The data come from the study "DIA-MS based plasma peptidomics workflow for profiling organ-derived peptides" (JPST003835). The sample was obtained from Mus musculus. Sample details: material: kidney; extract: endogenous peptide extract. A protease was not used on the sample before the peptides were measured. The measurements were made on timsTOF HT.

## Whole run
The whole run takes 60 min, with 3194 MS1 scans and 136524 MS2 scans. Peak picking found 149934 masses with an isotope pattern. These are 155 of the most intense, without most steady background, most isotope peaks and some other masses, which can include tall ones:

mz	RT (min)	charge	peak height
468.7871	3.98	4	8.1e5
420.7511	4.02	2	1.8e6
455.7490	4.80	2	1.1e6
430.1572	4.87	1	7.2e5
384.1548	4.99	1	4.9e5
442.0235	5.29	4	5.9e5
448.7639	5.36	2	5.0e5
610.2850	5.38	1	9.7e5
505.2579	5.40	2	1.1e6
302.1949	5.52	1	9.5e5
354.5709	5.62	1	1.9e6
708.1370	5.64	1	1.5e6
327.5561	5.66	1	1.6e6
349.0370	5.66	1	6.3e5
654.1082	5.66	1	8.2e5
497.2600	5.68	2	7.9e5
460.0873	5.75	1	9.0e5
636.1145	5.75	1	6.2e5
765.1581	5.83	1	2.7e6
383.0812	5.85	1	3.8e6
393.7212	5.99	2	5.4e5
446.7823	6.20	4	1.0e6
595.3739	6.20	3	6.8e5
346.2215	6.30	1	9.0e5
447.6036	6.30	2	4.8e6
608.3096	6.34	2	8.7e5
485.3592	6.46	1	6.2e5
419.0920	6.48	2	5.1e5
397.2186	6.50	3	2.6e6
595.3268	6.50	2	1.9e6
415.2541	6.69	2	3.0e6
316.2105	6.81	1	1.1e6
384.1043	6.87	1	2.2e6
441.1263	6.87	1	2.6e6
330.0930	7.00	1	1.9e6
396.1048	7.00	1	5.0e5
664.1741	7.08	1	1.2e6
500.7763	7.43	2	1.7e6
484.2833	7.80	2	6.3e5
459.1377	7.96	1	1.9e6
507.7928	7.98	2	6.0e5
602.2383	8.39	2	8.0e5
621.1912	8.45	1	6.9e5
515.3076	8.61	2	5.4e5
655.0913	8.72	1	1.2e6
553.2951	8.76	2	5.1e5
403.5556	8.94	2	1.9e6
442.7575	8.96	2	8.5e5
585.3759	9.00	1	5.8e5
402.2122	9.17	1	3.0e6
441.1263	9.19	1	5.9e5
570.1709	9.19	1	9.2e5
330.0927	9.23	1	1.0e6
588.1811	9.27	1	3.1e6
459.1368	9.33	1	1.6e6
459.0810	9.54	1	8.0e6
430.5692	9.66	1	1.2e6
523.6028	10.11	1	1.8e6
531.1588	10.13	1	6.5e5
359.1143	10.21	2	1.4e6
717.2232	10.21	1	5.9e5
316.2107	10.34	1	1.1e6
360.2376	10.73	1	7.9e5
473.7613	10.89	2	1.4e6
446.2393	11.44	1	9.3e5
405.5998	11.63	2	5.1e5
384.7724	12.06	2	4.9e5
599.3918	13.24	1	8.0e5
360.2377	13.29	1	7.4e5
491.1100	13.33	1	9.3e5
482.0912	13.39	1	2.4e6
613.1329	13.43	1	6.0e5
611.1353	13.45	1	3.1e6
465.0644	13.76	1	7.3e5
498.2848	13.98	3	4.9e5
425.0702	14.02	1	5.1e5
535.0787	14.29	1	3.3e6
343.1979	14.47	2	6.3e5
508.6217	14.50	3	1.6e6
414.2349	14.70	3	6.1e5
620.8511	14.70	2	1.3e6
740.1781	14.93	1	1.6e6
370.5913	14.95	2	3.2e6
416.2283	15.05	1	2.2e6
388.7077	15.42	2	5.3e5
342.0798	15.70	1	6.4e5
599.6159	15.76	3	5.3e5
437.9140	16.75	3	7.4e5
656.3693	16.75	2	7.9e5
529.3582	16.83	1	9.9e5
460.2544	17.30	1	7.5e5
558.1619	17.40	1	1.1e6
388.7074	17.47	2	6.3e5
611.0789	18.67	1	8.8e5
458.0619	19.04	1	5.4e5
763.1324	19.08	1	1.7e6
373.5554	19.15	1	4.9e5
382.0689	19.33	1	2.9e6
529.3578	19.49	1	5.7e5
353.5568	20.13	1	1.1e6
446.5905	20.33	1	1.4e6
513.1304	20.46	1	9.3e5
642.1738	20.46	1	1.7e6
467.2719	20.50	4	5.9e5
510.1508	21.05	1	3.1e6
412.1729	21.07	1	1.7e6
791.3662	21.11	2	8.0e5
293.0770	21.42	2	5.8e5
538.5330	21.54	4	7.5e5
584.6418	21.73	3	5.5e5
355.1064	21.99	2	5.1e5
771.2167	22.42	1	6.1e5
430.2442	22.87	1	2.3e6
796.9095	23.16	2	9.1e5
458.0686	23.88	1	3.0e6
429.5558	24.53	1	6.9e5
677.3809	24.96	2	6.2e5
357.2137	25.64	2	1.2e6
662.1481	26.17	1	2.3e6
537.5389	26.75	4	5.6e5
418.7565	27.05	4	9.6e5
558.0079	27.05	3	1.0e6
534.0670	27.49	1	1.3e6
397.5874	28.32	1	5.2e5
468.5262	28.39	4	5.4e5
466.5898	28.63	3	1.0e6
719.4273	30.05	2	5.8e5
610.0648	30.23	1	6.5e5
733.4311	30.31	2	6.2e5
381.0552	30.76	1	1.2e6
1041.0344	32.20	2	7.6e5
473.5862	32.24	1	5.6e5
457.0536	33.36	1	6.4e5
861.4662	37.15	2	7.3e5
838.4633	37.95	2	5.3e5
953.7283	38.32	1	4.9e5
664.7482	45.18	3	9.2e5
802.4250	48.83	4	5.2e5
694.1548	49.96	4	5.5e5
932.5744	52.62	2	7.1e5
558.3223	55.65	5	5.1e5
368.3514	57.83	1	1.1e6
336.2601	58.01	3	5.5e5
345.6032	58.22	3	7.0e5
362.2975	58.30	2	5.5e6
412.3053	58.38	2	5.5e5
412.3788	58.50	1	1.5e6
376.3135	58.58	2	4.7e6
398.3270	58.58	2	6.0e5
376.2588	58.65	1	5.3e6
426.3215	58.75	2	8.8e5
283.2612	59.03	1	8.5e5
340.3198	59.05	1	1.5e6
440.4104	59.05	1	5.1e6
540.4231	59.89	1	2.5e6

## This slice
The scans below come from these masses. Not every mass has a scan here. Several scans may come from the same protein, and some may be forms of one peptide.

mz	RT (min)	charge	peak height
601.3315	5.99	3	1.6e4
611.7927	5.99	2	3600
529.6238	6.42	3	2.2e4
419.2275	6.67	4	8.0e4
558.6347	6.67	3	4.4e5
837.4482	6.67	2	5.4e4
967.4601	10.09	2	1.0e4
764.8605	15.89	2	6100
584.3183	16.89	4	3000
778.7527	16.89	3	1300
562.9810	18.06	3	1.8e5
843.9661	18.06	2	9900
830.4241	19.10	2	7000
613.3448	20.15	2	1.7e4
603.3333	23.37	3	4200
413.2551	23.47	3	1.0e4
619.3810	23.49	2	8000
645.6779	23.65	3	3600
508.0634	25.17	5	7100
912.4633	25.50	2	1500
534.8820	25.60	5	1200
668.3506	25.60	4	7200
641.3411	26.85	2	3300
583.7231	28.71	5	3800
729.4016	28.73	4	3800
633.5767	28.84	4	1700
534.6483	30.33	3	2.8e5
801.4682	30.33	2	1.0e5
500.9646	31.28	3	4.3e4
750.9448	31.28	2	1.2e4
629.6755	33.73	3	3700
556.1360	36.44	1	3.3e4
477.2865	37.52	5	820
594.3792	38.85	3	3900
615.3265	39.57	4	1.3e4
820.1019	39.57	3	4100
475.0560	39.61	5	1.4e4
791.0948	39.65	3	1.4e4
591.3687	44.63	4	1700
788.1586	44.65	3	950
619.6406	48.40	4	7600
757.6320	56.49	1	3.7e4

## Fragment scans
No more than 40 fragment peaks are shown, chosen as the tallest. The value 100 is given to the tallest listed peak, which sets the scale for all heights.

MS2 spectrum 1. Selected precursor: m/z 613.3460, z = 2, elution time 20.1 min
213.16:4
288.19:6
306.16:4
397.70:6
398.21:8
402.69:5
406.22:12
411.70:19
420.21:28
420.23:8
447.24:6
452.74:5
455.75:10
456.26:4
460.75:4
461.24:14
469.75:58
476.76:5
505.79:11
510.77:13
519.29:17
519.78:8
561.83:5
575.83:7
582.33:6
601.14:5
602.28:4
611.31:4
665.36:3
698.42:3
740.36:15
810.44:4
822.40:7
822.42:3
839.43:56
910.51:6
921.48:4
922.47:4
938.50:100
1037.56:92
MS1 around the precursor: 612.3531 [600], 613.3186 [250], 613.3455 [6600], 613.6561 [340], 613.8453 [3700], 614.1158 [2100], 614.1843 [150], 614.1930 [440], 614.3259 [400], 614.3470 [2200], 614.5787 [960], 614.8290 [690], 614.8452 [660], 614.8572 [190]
First choice: PKEQQEVVVLG
Confidence in the match: 0.98
Could also be: none found
From: Interferon-induced transmembrane protein 1 (Ifitm1, Q9D103)
Identified fragments:
288.19 → y(3)
306.16 → b(5)^2
411.70 → b(7)-17^2
420.21 → b(7)^2
460.75 → b(8)-18^2
461.24 → b(8)-17^2
469.75 → b(8)^2
510.77 → b(9)-17^2
519.29 → b(9)^2
575.83 → b(10)^2
611.31 → b(5)
740.36 → b(6)
822.40 → b(7)-17
839.43 → b(7)
921.48 → b(8)-17
938.50 → b(8)
1037.56 → b(9)

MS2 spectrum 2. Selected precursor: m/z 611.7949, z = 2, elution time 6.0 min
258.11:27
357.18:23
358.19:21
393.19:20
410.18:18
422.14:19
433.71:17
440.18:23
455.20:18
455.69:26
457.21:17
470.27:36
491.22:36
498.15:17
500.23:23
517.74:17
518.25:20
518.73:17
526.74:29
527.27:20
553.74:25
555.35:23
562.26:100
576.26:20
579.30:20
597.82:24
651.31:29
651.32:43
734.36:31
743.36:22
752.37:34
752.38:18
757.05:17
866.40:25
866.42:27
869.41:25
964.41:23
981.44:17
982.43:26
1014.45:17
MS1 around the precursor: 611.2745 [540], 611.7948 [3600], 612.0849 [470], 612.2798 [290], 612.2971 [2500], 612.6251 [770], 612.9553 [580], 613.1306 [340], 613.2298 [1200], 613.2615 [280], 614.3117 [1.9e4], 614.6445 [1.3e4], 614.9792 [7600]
First choice: VAADNTGSHTLH
Confidence in the match: 0.99
Could also be: none found
From: RELT-like protein 1 (Rell1, Q8K2J7)
Identified fragments:
258.11 → internal AAD
357.18 → b(4)
433.71 → y(8)^2
491.22 → y(9)^2
517.74 → y(10)-18^2
526.74 → y(10)^2
553.74 → y(11)-17^2
562.26 → y(11)^2
651.32 → y(6)
734.36 → y(7)-18
752.37 → y(7)
866.42 → y(8)
964.41 → y(9)-17
981.44 → y(9)

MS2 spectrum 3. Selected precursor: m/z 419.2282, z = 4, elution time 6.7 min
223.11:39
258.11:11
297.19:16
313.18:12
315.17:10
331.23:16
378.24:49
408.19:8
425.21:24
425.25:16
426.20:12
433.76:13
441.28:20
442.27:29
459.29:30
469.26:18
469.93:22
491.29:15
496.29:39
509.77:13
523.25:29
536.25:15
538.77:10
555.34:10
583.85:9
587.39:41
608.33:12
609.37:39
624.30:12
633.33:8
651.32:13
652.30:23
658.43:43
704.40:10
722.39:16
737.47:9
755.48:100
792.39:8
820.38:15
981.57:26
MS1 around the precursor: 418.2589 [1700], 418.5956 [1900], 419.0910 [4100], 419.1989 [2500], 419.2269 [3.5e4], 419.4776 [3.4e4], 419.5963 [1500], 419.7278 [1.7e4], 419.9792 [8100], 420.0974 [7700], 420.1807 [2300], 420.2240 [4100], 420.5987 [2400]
First choice: SYQEGKPEPAKQALK
Confidence in the match: 0.99
Could also be: none found
From: Succinate dehydrogenase assembly factor 4, mitochondrial (Sdhaf4, Q8BTE0)
Identified fragments:
223.11 → a(2)
297.19 → internal PAK
313.18 → internal QAL
315.17 → internal EGK
331.23 → y(3)
378.24 → y(7)^2
425.25 → internal PAKQ
433.76 → y(8)-18^2
441.28 → y(4)-18
442.27 → y(4)-17
459.29 → y(4)
491.29 → y(9)^2
496.29 → internal PAKQA
555.34 → y(10)^2
583.85 → y(11)^2
587.39 → y(5)
609.37 → internal PAKQAL
658.43 → y(6)
755.48 → y(7)
981.57 → y(9)

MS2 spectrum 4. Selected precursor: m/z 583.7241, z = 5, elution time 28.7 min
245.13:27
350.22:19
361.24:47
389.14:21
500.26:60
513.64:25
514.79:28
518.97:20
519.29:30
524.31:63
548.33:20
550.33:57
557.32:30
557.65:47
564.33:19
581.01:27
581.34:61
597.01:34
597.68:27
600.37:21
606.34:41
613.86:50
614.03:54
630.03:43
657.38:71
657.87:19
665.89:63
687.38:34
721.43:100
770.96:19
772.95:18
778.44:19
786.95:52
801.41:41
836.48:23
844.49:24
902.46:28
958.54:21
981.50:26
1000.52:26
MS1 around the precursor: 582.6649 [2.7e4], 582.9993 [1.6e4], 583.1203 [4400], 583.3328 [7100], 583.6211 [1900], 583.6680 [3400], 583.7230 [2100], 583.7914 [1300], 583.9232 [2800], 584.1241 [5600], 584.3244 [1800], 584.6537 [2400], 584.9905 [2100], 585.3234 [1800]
First choice: VRRKQQMTVVSKMPFVPTNYYTLK
Confidence in the match: 0.99
Could also be: none found
From: Aminomethyltransferase, mitochondrial (Amt, Q8CFA2)
Identified fragments:
245.13 → internal PF
361.24 → y(3)
500.26 → y(8)^2
514.79 → b(8)^2
524.31 → y(4)
557.32 → b(14)^3
557.65 → b(14)^3 M+1
564.33 → b(9)^2
606.34 → b(15)^3
613.86 → b(10)^2
657.38 → b(11)^2
687.38 → y(5)
721.43 → b(12)^2
778.44 → b(13)-17^2
786.95 → b(13)^2
801.41 → y(6)
902.46 → y(7)
958.54 → b(16)^2
981.50 → y(8)-18

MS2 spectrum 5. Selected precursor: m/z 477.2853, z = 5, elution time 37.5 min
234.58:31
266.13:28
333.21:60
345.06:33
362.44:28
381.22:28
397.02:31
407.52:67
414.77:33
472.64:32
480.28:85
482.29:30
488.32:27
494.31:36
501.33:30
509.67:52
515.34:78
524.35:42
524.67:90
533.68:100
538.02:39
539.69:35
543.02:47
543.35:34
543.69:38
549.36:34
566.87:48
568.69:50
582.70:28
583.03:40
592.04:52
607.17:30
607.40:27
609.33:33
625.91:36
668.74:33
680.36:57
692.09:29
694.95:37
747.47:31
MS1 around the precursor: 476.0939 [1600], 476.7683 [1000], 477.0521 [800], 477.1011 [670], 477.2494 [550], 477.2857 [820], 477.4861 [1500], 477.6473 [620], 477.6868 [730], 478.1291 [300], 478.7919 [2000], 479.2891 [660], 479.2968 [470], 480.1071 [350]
First choice: [-17.0265]-QLRLLQRLKTKPLMAEFSVK
Confidence in the match: 0.90
Could also be: none found
From: Inter-alpha-trypsin inhibitor heavy chain H5 (Itih5, Q8BJD1)
Identified fragments:
333.21 → y(3)
381.22 → b(3)
480.28 → y(4)
494.31 → b(4)
524.67 → b(13)^3
566.87 → b(9)^2
592.04 → b(15)^3
607.40 → b(5)
609.33 → y(5)
680.36 → y(6)

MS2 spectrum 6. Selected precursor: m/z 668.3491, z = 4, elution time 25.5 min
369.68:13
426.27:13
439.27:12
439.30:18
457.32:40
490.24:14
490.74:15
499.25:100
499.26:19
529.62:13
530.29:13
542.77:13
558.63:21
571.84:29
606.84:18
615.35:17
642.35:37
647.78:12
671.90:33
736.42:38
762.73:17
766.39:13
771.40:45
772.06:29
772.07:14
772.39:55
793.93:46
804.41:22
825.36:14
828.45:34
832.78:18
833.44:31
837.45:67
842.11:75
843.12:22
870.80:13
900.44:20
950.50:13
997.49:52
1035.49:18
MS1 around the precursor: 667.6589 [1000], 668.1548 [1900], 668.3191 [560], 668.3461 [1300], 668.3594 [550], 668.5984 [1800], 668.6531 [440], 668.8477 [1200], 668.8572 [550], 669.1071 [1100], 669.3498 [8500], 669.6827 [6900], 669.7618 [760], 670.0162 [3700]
First choice: KSKLPLGRFDSLEDSPEEREPLQ
Confidence in the match: 0.99
Could also be: none found
From: Succinate dehydrogenase assembly factor 4, mitochondrial (Sdhaf4, Q8BTE0)
Identified fragments:
426.27 → internal SKLP
439.30 → b(4)-18
457.32 → b(4)
490.24 → y(8)-18^2
490.74 → y(8)-17^2
499.25 → y(8)^2
529.62 → b(14)^3
542.77 → y(9)^2
558.63 → b(15)^3
571.84 → b(10)^2
606.84 → b(11)-17^2
615.35 → b(11)^2
642.35 → y(5)
671.90 → b(12)^2
736.42 → b(13)^2
771.40 → y(6)
772.06 → b(20)^3
772.39 → b(20)^3 M+1
793.93 → b(14)^2
804.41 → b(21)^3
828.45 → b(15)-18^2
837.45 → b(15)^2
842.11 → b(22)^3
900.44 → y(7)
950.50 → b(17)^2
997.49 → y(8)

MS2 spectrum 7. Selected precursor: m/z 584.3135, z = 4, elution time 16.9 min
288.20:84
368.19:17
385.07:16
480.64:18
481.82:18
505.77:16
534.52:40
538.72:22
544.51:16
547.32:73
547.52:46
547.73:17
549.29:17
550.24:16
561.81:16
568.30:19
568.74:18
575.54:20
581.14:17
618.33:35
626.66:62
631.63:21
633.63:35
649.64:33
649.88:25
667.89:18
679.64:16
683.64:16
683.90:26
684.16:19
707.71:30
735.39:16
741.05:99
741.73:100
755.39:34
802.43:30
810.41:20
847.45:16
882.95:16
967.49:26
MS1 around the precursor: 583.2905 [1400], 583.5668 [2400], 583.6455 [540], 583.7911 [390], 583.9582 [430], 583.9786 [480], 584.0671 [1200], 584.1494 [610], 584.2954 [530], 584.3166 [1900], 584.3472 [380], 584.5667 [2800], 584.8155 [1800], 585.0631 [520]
First choice: ITELLQQKQNQYTKTNDIR
Confidence in the match: 0.90
Could also be: none found
From: Ras GTPase-activating protein 1 (Rasa1, E9PYG6)
Identified fragments:
288.20 → y(2)
505.77 → y(8)^2
618.33 → y(5)
626.66 → y(15)^3
735.39 → b(12)-18^2
741.05 → y(18)^3
810.41 → y(13)-17^2
847.45 → y(7)
882.95 → y(14)^2

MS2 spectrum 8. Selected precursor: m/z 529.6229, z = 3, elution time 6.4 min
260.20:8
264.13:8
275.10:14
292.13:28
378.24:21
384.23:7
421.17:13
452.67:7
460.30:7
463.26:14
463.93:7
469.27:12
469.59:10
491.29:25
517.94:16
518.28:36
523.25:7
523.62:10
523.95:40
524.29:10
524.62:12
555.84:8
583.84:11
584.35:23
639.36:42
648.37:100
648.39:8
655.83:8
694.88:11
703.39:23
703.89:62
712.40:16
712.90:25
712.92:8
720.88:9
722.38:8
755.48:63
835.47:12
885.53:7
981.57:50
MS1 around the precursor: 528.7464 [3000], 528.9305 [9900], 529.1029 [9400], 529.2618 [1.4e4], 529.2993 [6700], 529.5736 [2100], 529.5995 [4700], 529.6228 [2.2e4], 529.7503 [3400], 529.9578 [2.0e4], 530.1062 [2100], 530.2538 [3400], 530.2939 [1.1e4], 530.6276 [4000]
Against scan 3, this peptide measures about 87.04 Da lighter. The peaks in common include that scan's y(7), y(7)^2, y(9) and y(9)^2.
First choice: YQEGKPEPAKQALK
Confidence in the match: 0.99
Could also be: none found
From: Succinate dehydrogenase assembly factor 4, mitochondrial (Sdhaf4, Q8BTE0)
Identified fragments:
260.20 → y(2)
264.13 → a(2)
275.10 → b(2)-17
292.13 → b(2)
378.24 → y(7)^2
421.17 → b(3)
491.29 → y(9)^2
523.62 → precursor-18^3
523.95 → precursor-17^3
639.36 → y(12)-18^2
648.37 → y(12)^2
703.39 → y(13)-18^2
703.89 → y(13)-17^2
712.40 → y(13)^2
712.90 → y(13)^2 M+1
720.88 → b(13)^2
755.48 → y(7)
981.57 → y(9)

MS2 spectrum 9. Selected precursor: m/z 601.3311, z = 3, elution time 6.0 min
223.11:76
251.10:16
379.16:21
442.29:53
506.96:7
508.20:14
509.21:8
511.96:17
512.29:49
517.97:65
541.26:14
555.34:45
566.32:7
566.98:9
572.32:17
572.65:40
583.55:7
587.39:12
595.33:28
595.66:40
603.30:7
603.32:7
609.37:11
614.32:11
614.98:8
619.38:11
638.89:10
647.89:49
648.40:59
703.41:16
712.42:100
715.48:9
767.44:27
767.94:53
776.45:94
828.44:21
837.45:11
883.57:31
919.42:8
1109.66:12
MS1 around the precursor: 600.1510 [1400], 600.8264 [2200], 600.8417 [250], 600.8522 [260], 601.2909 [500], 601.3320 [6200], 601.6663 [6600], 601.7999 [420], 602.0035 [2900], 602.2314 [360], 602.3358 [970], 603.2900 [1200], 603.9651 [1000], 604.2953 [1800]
Relative to scan 3, the neutral mass is about 128.09 Da heavier. Shifted by that mass, divided by the ion's charge: scan 3's y(5) to 715.48 (y(6) here), y(7) to 883.57 (y(8) here), y(7)^2 to 442.29 (y(8)^2 here), y(9) to 1109.66 (y(10) here), y(9)^2 to 555.34 (y(10)^2 here).
First choice: SYQEGKPEPAKQALKK
Confidence in the match: 0.99
Could also be: none found
From: Succinate dehydrogenase assembly factor 4, mitochondrial (Sdhaf4, Q8BTE0)
Identified fragments:
223.11 → a(2)
251.10 → b(2)
379.16 → b(3)
442.29 → y(8)^2
508.20 → b(4)
517.97 → y(14)^3
555.34 → y(10)^2
572.32 → y(15)^3
595.33 → precursor-18^3
595.66 → precursor-17^3
609.37 → internal PAKQAL
619.38 → y(11)^2
638.89 → y(12)-18^2
647.89 → y(12)^2
648.40 → y(12)^2 M+1
703.41 → y(13)-18^2
712.42 → y(13)^2
715.48 → y(6)
767.44 → y(14)-18^2
767.94 → y(14)-17^2
776.45 → y(14)^2
828.44 → b(15)^2
883.57 → y(8)
919.42 → b(8)
1109.66 → y(10)

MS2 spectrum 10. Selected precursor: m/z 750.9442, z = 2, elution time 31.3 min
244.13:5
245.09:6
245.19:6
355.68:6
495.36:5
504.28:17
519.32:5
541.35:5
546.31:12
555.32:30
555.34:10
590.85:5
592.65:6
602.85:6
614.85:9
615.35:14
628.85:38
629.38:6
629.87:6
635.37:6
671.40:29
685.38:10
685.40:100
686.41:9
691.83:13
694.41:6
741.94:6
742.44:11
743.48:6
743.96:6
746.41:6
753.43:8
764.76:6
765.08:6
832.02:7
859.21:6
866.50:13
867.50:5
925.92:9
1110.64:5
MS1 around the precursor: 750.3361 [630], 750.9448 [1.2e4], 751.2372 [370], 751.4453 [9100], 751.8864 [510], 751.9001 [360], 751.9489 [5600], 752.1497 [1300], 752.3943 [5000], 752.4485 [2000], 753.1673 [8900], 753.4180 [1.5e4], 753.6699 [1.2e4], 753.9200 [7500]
First choice: PRKIEEIKDFLL
Confidence in the match: 0.90
Could also be: none found
From: Large ribosomal subunit protein eL38 (Rpl38, Q9JJI8)
Identified fragments:
245.19 → y(2)
504.28 → internal IKDF
555.32 → b(9)^2
628.85 → b(10)^2
685.40 → b(11)^2
741.94 → precursor-18^2
753.43 → b(6)
866.50 → b(7)

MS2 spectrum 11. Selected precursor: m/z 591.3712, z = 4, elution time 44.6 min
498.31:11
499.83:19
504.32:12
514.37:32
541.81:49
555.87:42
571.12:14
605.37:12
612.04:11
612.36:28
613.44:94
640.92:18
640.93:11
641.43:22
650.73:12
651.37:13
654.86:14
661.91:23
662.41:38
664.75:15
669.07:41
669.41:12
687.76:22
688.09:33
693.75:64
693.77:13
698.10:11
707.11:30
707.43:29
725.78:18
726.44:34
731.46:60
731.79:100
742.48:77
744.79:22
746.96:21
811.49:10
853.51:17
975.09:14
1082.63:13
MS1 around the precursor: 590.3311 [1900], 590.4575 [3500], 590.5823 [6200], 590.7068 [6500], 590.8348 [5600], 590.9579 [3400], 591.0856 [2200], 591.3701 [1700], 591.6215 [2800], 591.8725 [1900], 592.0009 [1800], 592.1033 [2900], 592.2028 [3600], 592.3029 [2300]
First choice: GLLSILRKLKSAPDQEVRILL
Confidence in the match: 0.90
Could also be: none found
From: ADP-ribosylation factor-like protein 3 (Arl3, Q9WUL7)
Identified fragments:
498.31 → b(14)^3
514.37 → y(4)
541.81 → y(9)^2
613.44 → y(5)
640.93 → b(12)^2
664.75 → y(17)^3
669.07 → b(18)^3
693.75 → y(18)^3
731.46 → y(19)^3
731.79 → y(19)^3 M+1
742.48 → y(6)
746.96 → b(14)^2
853.51 → y(7)-17
1082.63 → y(9)

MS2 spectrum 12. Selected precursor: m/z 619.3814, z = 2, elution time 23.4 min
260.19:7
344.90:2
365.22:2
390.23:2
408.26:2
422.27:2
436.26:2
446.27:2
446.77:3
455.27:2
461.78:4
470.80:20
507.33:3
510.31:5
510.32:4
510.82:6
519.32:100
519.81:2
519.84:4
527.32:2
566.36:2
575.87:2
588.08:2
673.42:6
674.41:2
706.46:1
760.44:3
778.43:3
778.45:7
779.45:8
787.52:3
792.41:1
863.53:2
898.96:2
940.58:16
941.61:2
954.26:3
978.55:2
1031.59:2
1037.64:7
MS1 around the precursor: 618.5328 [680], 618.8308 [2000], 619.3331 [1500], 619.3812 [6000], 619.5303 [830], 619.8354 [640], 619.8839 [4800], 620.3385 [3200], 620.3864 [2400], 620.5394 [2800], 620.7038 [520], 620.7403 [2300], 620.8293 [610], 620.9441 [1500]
First choice: SLPPGLAVKDLK
Confidence in the match: 0.99
Could also be: none found
From: Large ribosomal subunit protein eL38 (Rpl38, Q9JJI8)
Identified fragments:
260.19 → y(2)
365.22 → internal LPPG
422.27 → y(8)^2
436.26 → internal PPGLA
461.78 → y(9)-18^2
470.80 → y(9)^2
510.31 → y(10)-18^2
510.82 → y(10)-18^2 M+1
519.32 → y(10)^2
566.36 → internal PGLAVK
575.87 → y(11)^2
673.42 → y(6)
863.53 → b(9)
940.58 → y(9)
1037.64 → y(10)

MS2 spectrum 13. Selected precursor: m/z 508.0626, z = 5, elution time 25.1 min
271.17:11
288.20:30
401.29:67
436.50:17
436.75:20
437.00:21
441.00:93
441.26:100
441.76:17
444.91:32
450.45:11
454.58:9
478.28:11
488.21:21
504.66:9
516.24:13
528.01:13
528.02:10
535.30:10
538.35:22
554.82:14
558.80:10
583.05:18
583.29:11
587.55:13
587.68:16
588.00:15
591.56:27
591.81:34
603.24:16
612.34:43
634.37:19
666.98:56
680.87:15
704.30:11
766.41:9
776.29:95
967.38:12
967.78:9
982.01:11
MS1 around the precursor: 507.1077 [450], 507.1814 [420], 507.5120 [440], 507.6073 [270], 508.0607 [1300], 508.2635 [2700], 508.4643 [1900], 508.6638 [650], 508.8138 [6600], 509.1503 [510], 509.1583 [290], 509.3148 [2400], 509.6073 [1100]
First choice: [+42.0106]-MDSERDVRAQLQRAGQDHLLR
Confidence in the match: 0.90
Could also be: none found
From: UDP-N-acetylhexosamine pyrophosphorylase-like protein 1 (Uap1l1, Q3TW96)
Identified fragments:
271.17 → y(2)-17
288.20 → y(2)
401.29 → y(3)
488.21 → internal DSER
504.66 → precursor-17^5
516.24 → b(8)^2
538.35 → y(4)
587.68 → y(15)^3
666.98 → b(17)^3
776.29 → b(6)

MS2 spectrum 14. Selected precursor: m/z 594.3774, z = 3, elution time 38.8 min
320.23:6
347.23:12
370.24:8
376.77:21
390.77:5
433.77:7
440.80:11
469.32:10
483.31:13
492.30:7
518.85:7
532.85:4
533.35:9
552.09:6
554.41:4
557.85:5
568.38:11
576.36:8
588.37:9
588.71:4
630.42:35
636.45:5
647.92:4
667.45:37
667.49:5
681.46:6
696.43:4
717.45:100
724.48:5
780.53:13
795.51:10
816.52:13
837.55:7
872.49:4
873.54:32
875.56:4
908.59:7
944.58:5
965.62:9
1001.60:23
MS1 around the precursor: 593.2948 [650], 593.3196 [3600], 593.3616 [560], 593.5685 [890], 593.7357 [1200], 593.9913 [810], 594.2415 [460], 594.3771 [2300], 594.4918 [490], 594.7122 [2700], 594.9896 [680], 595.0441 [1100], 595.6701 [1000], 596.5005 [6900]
First choice: [+42.0106]-AKKVVVIGAGVSGLISLK
Confidence in the match: 0.99
Could also be: none found
From: Dimethylaniline monooxygenase [N-oxide-forming] 2 (Fmo2, Q8K2I3)
Identified fragments:
347.23 → y(3)
370.24 → b(3)
390.77 → b(7)^2
469.32 → b(4)
483.31 → b(10)^2
492.30 → y(11)-18^2
532.85 → b(11)^2
557.85 → y(12)^2
568.38 → b(5)
576.36 → b(12)^2
588.37 → precursor-18^3
588.71 → precursor-17^3
630.42 → y(6)
647.92 → y(14)-18^2
667.45 → b(6)
717.45 → y(7)
780.53 → b(7)
816.52 → y(8)
837.55 → b(8)
873.54 → y(9)
908.59 → b(9)
944.58 → y(10)
965.62 → b(10)
1001.60 → y(11)

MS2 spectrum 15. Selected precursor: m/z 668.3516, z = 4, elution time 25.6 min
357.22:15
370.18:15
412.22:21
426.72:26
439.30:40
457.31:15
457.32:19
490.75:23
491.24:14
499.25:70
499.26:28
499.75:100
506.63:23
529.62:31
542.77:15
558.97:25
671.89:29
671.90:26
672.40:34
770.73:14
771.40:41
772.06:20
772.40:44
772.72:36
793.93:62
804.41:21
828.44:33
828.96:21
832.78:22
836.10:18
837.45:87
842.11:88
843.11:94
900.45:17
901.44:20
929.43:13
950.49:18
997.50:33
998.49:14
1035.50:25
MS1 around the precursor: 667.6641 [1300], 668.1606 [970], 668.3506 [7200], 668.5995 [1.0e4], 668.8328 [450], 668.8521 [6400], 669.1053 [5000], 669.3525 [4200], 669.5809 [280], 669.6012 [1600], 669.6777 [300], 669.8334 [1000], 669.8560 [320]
Same precursor as scan 6 and at about the same time. Shared peaks include scan 6's b(20)^3, b(21)^3, b(22)^3, y(6), y(7), y(8), y(8)^2 and y(9)^2.
First choice: KSKLPLGRFDSLEDSPEEREPLQ
Confidence in the match: 0.90
Could also be: none found
From: Succinate dehydrogenase assembly factor 4, mitochondrial (Sdhaf4, Q8BTE0)
Identified fragments:
357.22 → y(3)
439.30 → b(4)-18
457.31 → b(4)
499.25 → y(8)^2
529.62 → b(14)^3
542.77 → y(9)^2
671.89 → b(12)^2
771.40 → y(6)
772.06 → b(20)^3
772.40 → b(20)^3 M+1
793.93 → b(14)^2
804.41 → b(21)^3
828.44 → b(15)-18^2
837.45 → b(15)^2
842.11 → b(22)^3
900.45 → y(7)
950.49 → b(17)^2
997.50 → y(8)

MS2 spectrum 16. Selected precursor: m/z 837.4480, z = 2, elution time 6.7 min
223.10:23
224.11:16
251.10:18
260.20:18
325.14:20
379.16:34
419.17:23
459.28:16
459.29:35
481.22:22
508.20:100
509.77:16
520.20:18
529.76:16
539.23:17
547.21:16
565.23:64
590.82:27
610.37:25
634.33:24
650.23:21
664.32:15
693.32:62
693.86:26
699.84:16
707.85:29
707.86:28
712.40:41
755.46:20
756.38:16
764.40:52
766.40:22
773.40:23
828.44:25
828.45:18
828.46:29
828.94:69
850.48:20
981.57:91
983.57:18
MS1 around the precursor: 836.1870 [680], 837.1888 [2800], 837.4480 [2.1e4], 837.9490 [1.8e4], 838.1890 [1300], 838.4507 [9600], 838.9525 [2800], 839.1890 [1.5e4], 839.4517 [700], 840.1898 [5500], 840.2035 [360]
Compared with scan 8, the neutral mass is about 87.03 Da heavier. Recurring here: scan 8's y(2), y(9) and y(13)^2. Shifted by that mass, divided by the ion's charge: that scan's b(2) to 379.16 (b(3) here), b(3) to 508.20 (b(4) here), b(13)^2 to 764.40 (b(14)^2 here).
First choice: SYQEGKPEPAKQALK
Confidence in the match: 0.99
Could also be: none found
From: Succinate dehydrogenase assembly factor 4, mitochondrial (Sdhaf4, Q8BTE0)
Identified fragments:
251.10 → b(2)
260.20 → y(2)
379.16 → b(3)
459.29 → y(4)
508.20 → b(4)
547.21 → b(5)-18
565.23 → b(5)
693.32 → b(6)
707.85 → b(13)^2
712.40 → y(13)^2
764.40 → b(14)^2
828.44 → precursor-18^2
828.94 → precursor-17^2
981.57 → y(9)

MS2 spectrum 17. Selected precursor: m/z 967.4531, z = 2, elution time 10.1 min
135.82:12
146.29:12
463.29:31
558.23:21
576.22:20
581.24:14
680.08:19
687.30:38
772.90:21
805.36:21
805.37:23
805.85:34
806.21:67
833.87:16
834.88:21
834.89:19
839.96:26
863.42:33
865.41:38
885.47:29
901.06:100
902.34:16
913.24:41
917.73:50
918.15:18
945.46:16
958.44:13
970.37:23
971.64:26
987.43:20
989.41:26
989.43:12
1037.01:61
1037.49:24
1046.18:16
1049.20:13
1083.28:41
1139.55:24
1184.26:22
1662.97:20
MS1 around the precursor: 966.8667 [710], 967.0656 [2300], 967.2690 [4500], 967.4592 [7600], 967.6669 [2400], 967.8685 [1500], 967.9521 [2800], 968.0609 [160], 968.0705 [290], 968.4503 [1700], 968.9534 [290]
First choice: no reliable match

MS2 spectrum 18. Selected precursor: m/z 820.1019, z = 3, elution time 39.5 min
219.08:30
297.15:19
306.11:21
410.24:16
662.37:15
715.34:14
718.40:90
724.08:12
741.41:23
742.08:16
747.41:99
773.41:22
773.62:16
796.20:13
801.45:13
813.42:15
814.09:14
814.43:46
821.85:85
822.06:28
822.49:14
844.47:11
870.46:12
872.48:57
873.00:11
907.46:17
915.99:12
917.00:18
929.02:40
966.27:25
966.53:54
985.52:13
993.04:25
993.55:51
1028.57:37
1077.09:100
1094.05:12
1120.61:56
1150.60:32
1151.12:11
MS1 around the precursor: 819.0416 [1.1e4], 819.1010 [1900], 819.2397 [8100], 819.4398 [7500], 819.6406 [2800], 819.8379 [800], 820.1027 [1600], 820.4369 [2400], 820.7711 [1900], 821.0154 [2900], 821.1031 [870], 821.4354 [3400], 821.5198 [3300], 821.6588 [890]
First choice: SMSPAQLGTTIYKEFEKRKML
Confidence in the match: 0.90
Could also be: none found
From: Succinate--CoA ligase [ADP/GDP-forming] subunit alpha, mitochondrial (Suclg1, Q9WUM5)
Identified fragments:
219.08 → b(2)
297.15 → internal PAQ
306.11 → b(3)
410.24 → internal PAQL
715.34 → b(7)
718.40 → y(18)^3
747.41 → y(19)^3
814.09 → precursor-18^3
814.43 → precursor-17^3
872.48 → y(14)^2
929.02 → y(15)^2
993.04 → y(16)^2
993.55 → y(16)^2 M+1
1028.57 → y(17)^2
1077.09 → y(18)^2
1120.61 → y(19)^2

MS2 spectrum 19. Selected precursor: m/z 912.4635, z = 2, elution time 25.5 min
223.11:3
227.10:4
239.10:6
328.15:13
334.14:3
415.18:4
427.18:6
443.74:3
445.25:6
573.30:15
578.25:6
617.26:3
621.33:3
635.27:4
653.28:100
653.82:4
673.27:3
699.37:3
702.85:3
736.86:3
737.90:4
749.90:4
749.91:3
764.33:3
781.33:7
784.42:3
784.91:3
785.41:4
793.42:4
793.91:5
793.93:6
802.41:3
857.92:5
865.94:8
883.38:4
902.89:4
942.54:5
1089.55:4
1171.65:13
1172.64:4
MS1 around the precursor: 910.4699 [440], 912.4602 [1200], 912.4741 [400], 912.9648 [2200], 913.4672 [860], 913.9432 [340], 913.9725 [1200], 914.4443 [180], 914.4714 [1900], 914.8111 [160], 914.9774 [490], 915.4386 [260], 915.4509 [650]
First choice: SPFLQKQLTQPETSYG
Confidence in the match: 0.99
Could also be: none found
From: Drebrin-like protein (Dbnl, Q62418)
Identified fragments:
239.10 → y(2)
328.15 → internal PET
415.18 → internal PETS
427.18 → y(4)
445.25 → b(4)
573.30 → b(5)
578.25 → internal PETSY
635.27 → y(6)-18
653.28 → y(6)
699.37 → b(12)^2
749.90 → b(13)^2
781.33 → y(7)
784.42 → b(14)-18^2
784.91 → b(14)-17^2
785.41 → b(14)-17^2 M+1
793.42 → b(14)^2
865.94 → b(15)-18^2
942.54 → b(8)
1171.65 → b(10)

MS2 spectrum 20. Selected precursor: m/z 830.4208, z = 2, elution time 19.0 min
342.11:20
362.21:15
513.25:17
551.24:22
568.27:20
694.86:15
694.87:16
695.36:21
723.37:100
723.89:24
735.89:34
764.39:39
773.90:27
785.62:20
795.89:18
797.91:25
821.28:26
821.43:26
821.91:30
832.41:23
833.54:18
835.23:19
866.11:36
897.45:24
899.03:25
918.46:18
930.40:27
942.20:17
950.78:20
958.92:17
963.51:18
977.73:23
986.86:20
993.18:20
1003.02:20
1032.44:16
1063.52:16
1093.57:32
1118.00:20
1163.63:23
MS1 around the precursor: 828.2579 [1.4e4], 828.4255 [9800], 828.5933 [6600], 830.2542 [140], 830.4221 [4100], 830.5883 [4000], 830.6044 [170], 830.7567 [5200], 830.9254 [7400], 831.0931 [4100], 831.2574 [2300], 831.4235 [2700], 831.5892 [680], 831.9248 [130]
First choice: DVGPQAPVGSVYQKTN
Confidence in the match: 0.90
Could also be: none found
From: Drebrin-like protein (Dbnl, Q62418)
Identified fragments:
362.21 → y(3)
551.24 → b(6)-17
568.27 → b(6)
694.86 → y(13)^2
695.36 → y(13)^2 M+1
723.37 → y(14)^2
764.39 → b(8)
821.91 → precursor-17^2

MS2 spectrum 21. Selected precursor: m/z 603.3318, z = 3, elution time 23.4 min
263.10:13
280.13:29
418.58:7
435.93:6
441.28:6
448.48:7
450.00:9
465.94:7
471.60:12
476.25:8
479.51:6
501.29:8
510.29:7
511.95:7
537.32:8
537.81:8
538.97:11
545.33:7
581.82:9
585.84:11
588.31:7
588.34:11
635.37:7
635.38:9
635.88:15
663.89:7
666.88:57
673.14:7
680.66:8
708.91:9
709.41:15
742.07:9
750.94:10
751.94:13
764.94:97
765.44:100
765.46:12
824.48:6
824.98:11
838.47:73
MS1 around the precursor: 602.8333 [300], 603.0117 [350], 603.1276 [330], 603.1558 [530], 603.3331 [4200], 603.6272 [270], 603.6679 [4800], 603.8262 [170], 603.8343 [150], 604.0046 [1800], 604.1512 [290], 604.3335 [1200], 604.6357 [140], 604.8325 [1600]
First choice: GTTPGKGGQKHLGLPVFN
Confidence in the match: 0.60
Could also be: none found
From: Succinate--CoA ligase [ADP/GDP-forming] subunit alpha, mitochondrial (Suclg1, Q9WUM5), if the peptide is right
Identified fragments:
263.10 → y(2)-17
280.13 → y(2)
476.25 → y(4)
581.82 → b(12)^2
666.88 → b(14)^2
764.94 → b(16)^2
765.44 → b(16)^2 M+1
838.47 → b(17)^2

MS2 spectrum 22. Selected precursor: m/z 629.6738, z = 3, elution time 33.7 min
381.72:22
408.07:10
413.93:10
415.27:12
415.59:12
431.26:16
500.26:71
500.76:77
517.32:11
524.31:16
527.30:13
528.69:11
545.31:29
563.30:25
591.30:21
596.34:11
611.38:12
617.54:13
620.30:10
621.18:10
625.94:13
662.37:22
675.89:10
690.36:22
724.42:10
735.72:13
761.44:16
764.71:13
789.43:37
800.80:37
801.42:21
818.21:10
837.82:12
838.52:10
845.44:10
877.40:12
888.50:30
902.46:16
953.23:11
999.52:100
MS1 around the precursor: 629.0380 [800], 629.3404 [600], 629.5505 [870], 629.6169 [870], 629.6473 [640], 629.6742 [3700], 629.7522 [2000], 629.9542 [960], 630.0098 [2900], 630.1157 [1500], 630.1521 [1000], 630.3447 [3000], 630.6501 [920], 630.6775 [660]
Relative to scan 4, this peptide measures about 1027.58 Da lighter. The peaks in common include that scan's y(4), y(6), y(7) and y(8)^2.
First choice: VVSKMPFVPTNYYTLK
Confidence in the match: 0.90
Could also be: none found
From: Aminomethyltransferase, mitochondrial (Amt, Q8CFA2)
Identified fragments:
500.26 → y(8)^2
500.76 → y(8)^2 M+1
524.31 → y(4)
527.30 → b(5)-18
545.31 → b(5)
761.44 → a(7)
789.43 → b(7)
801.42 → y(6)
888.50 → b(8)
902.46 → y(7)
999.52 → y(8)

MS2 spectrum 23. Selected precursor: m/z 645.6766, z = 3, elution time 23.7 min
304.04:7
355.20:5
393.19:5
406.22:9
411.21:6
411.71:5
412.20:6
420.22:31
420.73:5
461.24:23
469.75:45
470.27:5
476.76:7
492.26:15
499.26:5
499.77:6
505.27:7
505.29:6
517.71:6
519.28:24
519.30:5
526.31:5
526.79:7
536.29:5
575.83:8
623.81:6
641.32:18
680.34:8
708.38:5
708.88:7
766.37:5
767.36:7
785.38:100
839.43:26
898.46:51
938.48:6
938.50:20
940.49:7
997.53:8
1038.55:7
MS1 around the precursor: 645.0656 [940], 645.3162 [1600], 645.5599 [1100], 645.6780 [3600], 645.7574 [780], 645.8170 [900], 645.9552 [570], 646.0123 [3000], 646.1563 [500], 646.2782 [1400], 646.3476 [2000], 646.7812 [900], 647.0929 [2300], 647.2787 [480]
Relative to scan 1, this peptide measures about 709.33 Da heavier. Shared peaks include that scan's b(7), b(7)^2, b(8), b(8)^2, b(9)^2 and b(10)^2. Moved by the same mass: that scan's y(3) to 997.53 (y(10) here).
First choice: PKEQQEVVVLGSPHISTS
Confidence in the match: 0.90
Could also be: none found
From: Interferon-induced transmembrane protein 1 (Ifitm1, Q9D103)
Identified fragments:
355.20 → b(3)
393.19 → y(8)^2
411.21 → b(7)-18^2
411.71 → b(7)-17^2
420.22 → b(7)^2
461.24 → b(8)-17^2
469.75 → b(8)^2
499.26 → y(10)^2
499.77 → y(10)^2 M+1
519.28 → b(9)^2
536.29 → internal PHIST
575.83 → b(10)^2
641.32 → y(6)
767.36 → y(8)-18
785.38 → y(8)
839.43 → b(7)
898.46 → y(9)
938.50 → b(8)
997.53 → y(10)

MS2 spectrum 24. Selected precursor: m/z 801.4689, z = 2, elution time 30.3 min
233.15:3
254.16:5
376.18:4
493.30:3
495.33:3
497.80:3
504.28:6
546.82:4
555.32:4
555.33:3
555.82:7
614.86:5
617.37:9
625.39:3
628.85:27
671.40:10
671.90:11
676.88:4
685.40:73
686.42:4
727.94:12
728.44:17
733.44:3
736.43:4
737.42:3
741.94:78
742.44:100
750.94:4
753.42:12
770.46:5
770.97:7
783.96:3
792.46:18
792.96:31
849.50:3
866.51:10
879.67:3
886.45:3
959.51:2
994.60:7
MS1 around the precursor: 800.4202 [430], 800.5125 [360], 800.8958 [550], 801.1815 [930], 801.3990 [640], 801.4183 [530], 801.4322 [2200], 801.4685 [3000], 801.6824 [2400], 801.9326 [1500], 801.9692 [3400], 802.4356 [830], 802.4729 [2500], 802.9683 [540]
Relative to scan 10, this peptide measures about 101.05 Da heavier. Shared peaks include scan 10's b(6), b(7), b(9)^2, b(10)^2 and b(11)^2.
First choice: PRKIEEIKDFLLT
Confidence in the match: 0.99
Could also be: none found
From: Large ribosomal subunit protein eL38 (Rpl38, Q9JJI8)
Identified fragments:
233.15 → y(2)
254.16 → b(2)
376.18 → internal DFL
493.30 → y(4)
495.33 → b(4)
497.80 → b(8)^2
504.28 → internal IKDF
555.32 → b(9)^2
628.85 → b(10)^2
676.88 → b(11)-17^2
685.40 → b(11)^2
733.44 → b(12)-17^2
736.43 → y(6)
741.94 → b(12)^2
742.44 → b(12)^2 M+1
753.42 → b(6)
792.46 → precursor-18^2
792.96 → precursor-17^2
849.50 → y(7)
866.51 → b(7)
994.60 → b(8)

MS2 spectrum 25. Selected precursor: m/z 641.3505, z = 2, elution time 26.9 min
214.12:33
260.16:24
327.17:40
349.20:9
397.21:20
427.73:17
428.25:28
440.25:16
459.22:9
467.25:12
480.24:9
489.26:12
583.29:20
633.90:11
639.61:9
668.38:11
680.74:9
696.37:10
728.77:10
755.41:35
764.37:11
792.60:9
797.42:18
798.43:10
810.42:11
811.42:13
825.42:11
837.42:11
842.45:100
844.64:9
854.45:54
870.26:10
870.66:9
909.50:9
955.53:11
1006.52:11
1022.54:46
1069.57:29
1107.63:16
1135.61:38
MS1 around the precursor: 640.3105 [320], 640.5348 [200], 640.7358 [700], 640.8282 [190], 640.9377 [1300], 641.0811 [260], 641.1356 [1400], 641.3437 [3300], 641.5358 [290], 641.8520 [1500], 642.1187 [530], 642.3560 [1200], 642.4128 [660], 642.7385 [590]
First choice: [+42.0106]-AVNLSRNGPALQ
Confidence in the match: 0.99
Could also be: none found
From: Drebrin-like protein (Dbnl, Q62418)
Identified fragments:
214.12 → internal VN
260.16 → y(2)
327.17 → b(3)
427.73 → b(8)^2
428.25 → y(4)
440.25 → b(4)
467.25 → b(9)-18^2
755.41 → y(7)
797.42 → b(7)
825.42 → y(8)-17
837.42 → b(8)-17
842.45 → y(8)
854.45 → b(8)
955.53 → y(9)
1022.54 → b(10)
1069.57 → y(10)
1107.63 → a(11)
1135.61 → b(11)

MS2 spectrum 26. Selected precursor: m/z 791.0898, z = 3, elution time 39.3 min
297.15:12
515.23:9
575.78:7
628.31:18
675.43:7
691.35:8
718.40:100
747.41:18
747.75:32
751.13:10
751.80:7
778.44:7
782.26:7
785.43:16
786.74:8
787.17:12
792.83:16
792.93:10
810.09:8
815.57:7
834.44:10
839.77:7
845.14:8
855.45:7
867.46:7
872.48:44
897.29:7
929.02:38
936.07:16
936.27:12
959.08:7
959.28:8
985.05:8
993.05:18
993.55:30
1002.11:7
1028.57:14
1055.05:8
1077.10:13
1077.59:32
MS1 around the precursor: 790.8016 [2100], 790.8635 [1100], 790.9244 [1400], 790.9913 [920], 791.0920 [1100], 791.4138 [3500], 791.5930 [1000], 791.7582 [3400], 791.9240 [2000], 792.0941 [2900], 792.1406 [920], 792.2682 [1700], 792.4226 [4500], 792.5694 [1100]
Compared with scan 18, this peptide measures about 87.04 Da lighter. Shared peaks include that scan's y(14)^2, y(15)^2, y(16)^2, y(17)^2, y(18)^2, y(18)^3 and y(19)^3. Moved by the same mass: that scan's b(7) to 628.31 (b(6) here).
First choice: MSPAQLGTTIYKEFEKRKML
Confidence in the match: 0.90
Could also be: none found
From: Succinate--CoA ligase [ADP/GDP-forming] subunit alpha, mitochondrial (Suclg1, Q9WUM5)
Identified fragments:
297.15 → internal PAQ
515.23 → b(5)
628.31 → b(6)
675.43 → y(5)
718.40 → y(18)^3
747.41 → y(19)^3
747.75 → y(19)^3 M+1
785.43 → precursor-17^3
872.48 → y(14)^2
929.02 → y(15)^2
993.05 → y(16)^2
993.55 → y(16)^2 M+1
1028.57 → y(17)^2
1055.05 → b(18)^2
1077.10 → y(18)^2

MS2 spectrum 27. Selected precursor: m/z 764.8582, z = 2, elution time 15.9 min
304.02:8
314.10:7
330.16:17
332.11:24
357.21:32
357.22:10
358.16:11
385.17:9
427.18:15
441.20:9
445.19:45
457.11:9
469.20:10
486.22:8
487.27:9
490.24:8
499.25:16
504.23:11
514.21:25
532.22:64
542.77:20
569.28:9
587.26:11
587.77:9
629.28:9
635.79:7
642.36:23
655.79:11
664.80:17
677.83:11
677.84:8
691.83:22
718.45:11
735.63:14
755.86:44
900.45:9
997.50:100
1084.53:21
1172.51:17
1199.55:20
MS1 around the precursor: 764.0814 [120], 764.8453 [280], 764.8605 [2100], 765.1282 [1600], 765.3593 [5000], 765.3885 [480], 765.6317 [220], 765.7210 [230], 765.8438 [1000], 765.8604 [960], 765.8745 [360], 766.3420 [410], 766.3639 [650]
Compared with scan 6, this peptide measures about 1141.67 Da lighter. The peaks in common include scan 6's y(5), y(7), y(8), y(8)^2 and y(9)^2.
First choice: SLEDSPEEREPLQ
Confidence in the match: 0.99
Could also be: none found
From: Succinate dehydrogenase assembly factor 4, mitochondrial (Sdhaf4, Q8BTE0)
Identified fragments:
314.10 → internal EDS-18
330.16 → b(3)
332.11 → internal EDS
357.21 → y(3)
358.16 → internal LED
427.18 → b(4)-18
445.19 → b(4)
490.24 → y(8)-18^2
499.25 → y(8)^2
504.23 → a(5)
514.21 → b(5)-18
532.22 → b(5)
542.77 → y(9)^2
629.28 → b(6)
642.36 → y(5)
655.79 → y(11)-18^2
664.80 → y(11)^2
691.83 → b(12)^2
755.86 → precursor-18^2
900.45 → y(7)
997.50 → y(8)
1084.53 → y(9)
1172.51 → b(10)
1199.55 → y(10)

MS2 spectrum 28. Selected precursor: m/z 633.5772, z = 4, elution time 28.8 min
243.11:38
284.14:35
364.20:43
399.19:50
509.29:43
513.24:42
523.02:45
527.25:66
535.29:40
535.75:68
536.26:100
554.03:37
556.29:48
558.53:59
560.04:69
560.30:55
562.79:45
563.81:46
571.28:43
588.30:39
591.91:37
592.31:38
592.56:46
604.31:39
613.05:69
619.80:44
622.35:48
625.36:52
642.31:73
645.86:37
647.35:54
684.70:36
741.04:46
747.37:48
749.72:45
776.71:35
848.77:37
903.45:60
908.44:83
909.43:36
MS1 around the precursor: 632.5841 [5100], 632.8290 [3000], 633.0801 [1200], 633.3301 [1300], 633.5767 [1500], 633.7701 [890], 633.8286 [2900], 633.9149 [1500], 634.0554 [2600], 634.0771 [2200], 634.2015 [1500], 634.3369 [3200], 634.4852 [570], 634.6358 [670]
First choice: PATEKDLAEDAPWKKIQQNTFT
Confidence in the match: 0.60
Could also be: none found
From: Filamin-A (Flna, Q8BTM8), if the peptide is right
Identified fragments:
399.19 → b(4)
527.25 → b(10)-17^2
535.75 → b(10)^2
571.28 → b(11)^2
619.80 → b(12)^2
642.31 → b(6)
647.35 → y(10)^2

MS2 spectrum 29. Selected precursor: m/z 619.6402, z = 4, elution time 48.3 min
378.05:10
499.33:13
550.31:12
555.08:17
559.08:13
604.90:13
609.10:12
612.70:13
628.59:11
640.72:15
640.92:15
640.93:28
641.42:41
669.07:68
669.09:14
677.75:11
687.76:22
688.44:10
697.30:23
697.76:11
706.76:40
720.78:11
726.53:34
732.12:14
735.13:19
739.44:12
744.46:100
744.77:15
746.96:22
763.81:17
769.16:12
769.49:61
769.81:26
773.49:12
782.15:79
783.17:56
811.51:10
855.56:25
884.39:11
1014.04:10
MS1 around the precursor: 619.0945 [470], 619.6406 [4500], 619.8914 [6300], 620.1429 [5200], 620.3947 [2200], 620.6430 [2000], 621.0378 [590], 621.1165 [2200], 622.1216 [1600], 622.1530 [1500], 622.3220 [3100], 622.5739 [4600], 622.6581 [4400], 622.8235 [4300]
Against scan 11, this peptide measures about 113.08 Da heavier. The peaks in common include that scan's b(12)^2, b(14)^2 and b(18)^3. Shifted by that mass, divided by the ion's charge: scan 11's y(5) to 726.53 (y(6) here), y(6) to 855.56 (y(7) here), y(19)^3 to 769.16 (y(20)^3 here).
First choice: GLLSILRKLKSAPDQEVRILLL
Confidence in the match: 0.90
Could also be: none found
From: ADP-ribosylation factor-like protein 3 (Arl3, Q9WUL7)
Identified fragments:
640.93 → b(12)^2
641.42 → b(12)^2 M+1
669.07 → b(18)^3
706.76 → b(19)^3
726.53 → y(6)
744.46 → b(20)^3
746.96 → b(14)^2
769.16 → y(20)^3
782.15 → b(21)^3
855.56 → y(7)

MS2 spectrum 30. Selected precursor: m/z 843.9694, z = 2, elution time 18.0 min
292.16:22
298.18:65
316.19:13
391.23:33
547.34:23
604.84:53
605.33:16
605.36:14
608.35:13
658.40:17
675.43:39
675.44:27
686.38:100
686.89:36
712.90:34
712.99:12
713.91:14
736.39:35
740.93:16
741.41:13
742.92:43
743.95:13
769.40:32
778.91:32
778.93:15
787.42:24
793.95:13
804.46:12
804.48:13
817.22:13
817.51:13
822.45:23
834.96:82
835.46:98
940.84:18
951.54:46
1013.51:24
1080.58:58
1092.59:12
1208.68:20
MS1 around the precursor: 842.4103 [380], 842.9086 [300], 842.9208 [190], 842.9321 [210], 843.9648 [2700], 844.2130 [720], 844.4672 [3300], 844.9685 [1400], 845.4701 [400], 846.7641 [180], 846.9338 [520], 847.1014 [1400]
First choice: TTIYKEFEKRKML
Confidence in the match: 0.99
Could also be: none found
From: Succinate--CoA ligase [ADP/GDP-forming] subunit alpha, mitochondrial (Suclg1, Q9WUM5)
Identified fragments:
292.16 → internal YK
298.18 → b(3)-18
316.19 → b(3)
391.23 → y(3)
547.34 → y(4)
604.84 → y(9)^2
658.40 → y(5)-17
675.43 → y(5)
686.38 → y(10)^2
712.90 → b(11)^2
736.39 → b(6)
742.92 → y(11)^2
769.40 → b(12)-18^2
804.48 → y(6)
834.96 → precursor-18^2
835.46 → precursor-17^2
951.54 → y(7)
1080.58 → y(8)
1208.68 → y(9)

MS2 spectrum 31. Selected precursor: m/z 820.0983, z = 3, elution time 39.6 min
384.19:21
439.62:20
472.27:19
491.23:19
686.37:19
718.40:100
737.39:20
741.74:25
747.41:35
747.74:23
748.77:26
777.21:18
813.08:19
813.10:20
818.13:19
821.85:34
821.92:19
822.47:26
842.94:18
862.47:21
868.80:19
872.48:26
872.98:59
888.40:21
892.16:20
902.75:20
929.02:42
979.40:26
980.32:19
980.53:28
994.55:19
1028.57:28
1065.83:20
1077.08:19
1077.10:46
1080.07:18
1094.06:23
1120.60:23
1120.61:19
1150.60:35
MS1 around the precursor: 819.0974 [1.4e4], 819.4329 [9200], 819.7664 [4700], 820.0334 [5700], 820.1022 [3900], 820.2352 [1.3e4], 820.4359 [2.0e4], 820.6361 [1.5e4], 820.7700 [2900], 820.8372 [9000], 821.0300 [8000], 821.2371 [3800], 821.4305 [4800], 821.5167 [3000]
The same precursor as scan 18 and at about the same time. Shared peaks include that scan's y(14)^2, y(15)^2, y(17)^2, y(18)^2, y(18)^3, y(19)^2 and y(19)^3.
First choice: SMSPAQLGTTIYKEFEKRKML
Confidence in the match: 0.90
Could also be: none found
From: Succinate--CoA ligase [ADP/GDP-forming] subunit alpha, mitochondrial (Suclg1, Q9WUM5)
Identified fragments:
718.40 → y(18)^3
747.41 → y(19)^3
872.48 → y(14)^2
929.02 → y(15)^2
1028.57 → y(17)^2
1077.10 → y(18)^2
1120.61 → y(19)^2

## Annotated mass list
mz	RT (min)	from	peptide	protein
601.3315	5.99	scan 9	SYQEGKPEPAKQALKK	Sdhaf4
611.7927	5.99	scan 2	VAADNTGSHTLH	Rell1
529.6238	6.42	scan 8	YQEGKPEPAKQALK	Sdhaf4
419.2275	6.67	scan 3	SYQEGKPEPAKQALK	Sdhaf4
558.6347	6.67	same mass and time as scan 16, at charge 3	SYQEGKPEPAKQALK	Sdhaf4
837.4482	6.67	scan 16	SYQEGKPEPAKQALK	Sdhaf4
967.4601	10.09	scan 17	unlabelled	-
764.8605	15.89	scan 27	SLEDSPEEREPLQ	Sdhaf4
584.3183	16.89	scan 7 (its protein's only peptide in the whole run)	ITELLQQKQNQYTKTNDIR	Rasa1 (rests on one peptide)
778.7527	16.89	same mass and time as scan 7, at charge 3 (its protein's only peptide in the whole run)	ITELLQQKQNQYTKTNDIR	Rasa1 (rests on one peptide)
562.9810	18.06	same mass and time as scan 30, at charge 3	TTIYKEFEKRKML	Suclg1
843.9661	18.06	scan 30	TTIYKEFEKRKML	Suclg1
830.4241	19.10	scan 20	DVGPQAPVGSVYQKTN	Dbnl
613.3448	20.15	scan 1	PKEQQEVVVLG	Ifitm1
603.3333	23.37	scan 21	GTTPGKGGQKHLGLPVFN (uncertain)	Suclg1, if the peptide is right
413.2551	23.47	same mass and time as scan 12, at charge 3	SLPPGLAVKDLK	Rpl38
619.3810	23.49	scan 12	SLPPGLAVKDLK	Rpl38
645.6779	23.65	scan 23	PKEQQEVVVLGSPHISTS	Ifitm1
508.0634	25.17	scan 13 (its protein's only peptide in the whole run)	[+42.0106]-MDSERDVRAQLQRAGQDHLLR	Uap1l1 (rests on one peptide)
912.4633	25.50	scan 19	SPFLQKQLTQPETSYG	Dbnl
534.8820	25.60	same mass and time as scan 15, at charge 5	KSKLPLGRFDSLEDSPEEREPLQ	Sdhaf4
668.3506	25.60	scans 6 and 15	KSKLPLGRFDSLEDSPEEREPLQ	Sdhaf4
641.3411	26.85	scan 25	[+42.0106]-AVNLSRNGPALQ	Dbnl
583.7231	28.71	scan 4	VRRKQQMTVVSKMPFVPTNYYTLK	Amt
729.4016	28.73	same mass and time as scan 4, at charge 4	VRRKQQMTVVSKMPFVPTNYYTLK	Amt
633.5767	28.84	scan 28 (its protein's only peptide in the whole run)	PATEKDLAEDAPWKKIQQNTFT (uncertain)	Flna, if the peptide is right (rests on one peptide)
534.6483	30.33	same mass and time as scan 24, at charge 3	PRKIEEIKDFLLT	Rpl38
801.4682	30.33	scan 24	PRKIEEIKDFLLT	Rpl38
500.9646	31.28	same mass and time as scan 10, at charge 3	PRKIEEIKDFLL	Rpl38
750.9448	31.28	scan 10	PRKIEEIKDFLL	Rpl38
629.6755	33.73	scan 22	VVSKMPFVPTNYYTLK	Amt
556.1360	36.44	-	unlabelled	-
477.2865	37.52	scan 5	[-17.0265]-QLRLLQRLKTKPLMAEFSVK	Itih5
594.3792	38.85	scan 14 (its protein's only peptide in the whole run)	[+42.0106]-AKKVVVIGAGVSGLISLK	Fmo2 (rests on one peptide)
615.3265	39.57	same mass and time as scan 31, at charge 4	SMSPAQLGTTIYKEFEKRKML	Suclg1
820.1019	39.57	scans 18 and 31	SMSPAQLGTTIYKEFEKRKML	Suclg1
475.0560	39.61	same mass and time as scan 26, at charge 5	MSPAQLGTTIYKEFEKRKML	Suclg1
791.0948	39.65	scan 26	MSPAQLGTTIYKEFEKRKML	Suclg1
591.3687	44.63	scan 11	GLLSILRKLKSAPDQEVRILL	Arl3
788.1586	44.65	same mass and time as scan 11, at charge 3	GLLSILRKLKSAPDQEVRILL	Arl3
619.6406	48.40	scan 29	GLLSILRKLKSAPDQEVRILLL	Arl3
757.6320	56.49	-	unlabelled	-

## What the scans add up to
- Scans 1 and 23: 2 peptides of Interferon-induced transmembrane protein 1 (Ifitm1, Q9D103). These scans cover residues 2-19 of its 106 residues.
- Scans 3, 6, 8, 9, 15, 16 and 27: 5 peptides of Succinate dehydrogenase assembly factor 4, mitochondrial (Sdhaf4, Q8BTE0). These scans cover residues 31-68 of its 104 residues.
- Scans 4 and 22: 2 peptides of Aminomethyltransferase, mitochondrial (Amt, Q8CFA2). These scans cover residues 380-403 of its 403 residues.
- Scans 10, 12 and 24: 3 peptides of Large ribosomal subunit protein eL38 (Rpl38, Q9JJI8). These scans cover residues 2-14 and 59-70 of its 70 residues.
- Scans 11 and 29: 2 peptides of ADP-ribosylation factor-like protein 3 (Arl3, Q9WUL7). These scans cover residues 2-23 of its 182 residues.
- Scans 18, 26, 30 and 31: 3 peptides of Succinate--CoA ligase [ADP/GDP-forming] subunit alpha, mitochondrial (Suclg1, Q9WUM5). These scans cover residues 326-346 of its 346 residues. Scan 21 may belong here too.
- Scans 19, 20 and 25: 3 peptides of Drebrin-like protein (Dbnl, Q62418). These scans cover residues 2-13, 151-166 and 291-306 of its 436 residues.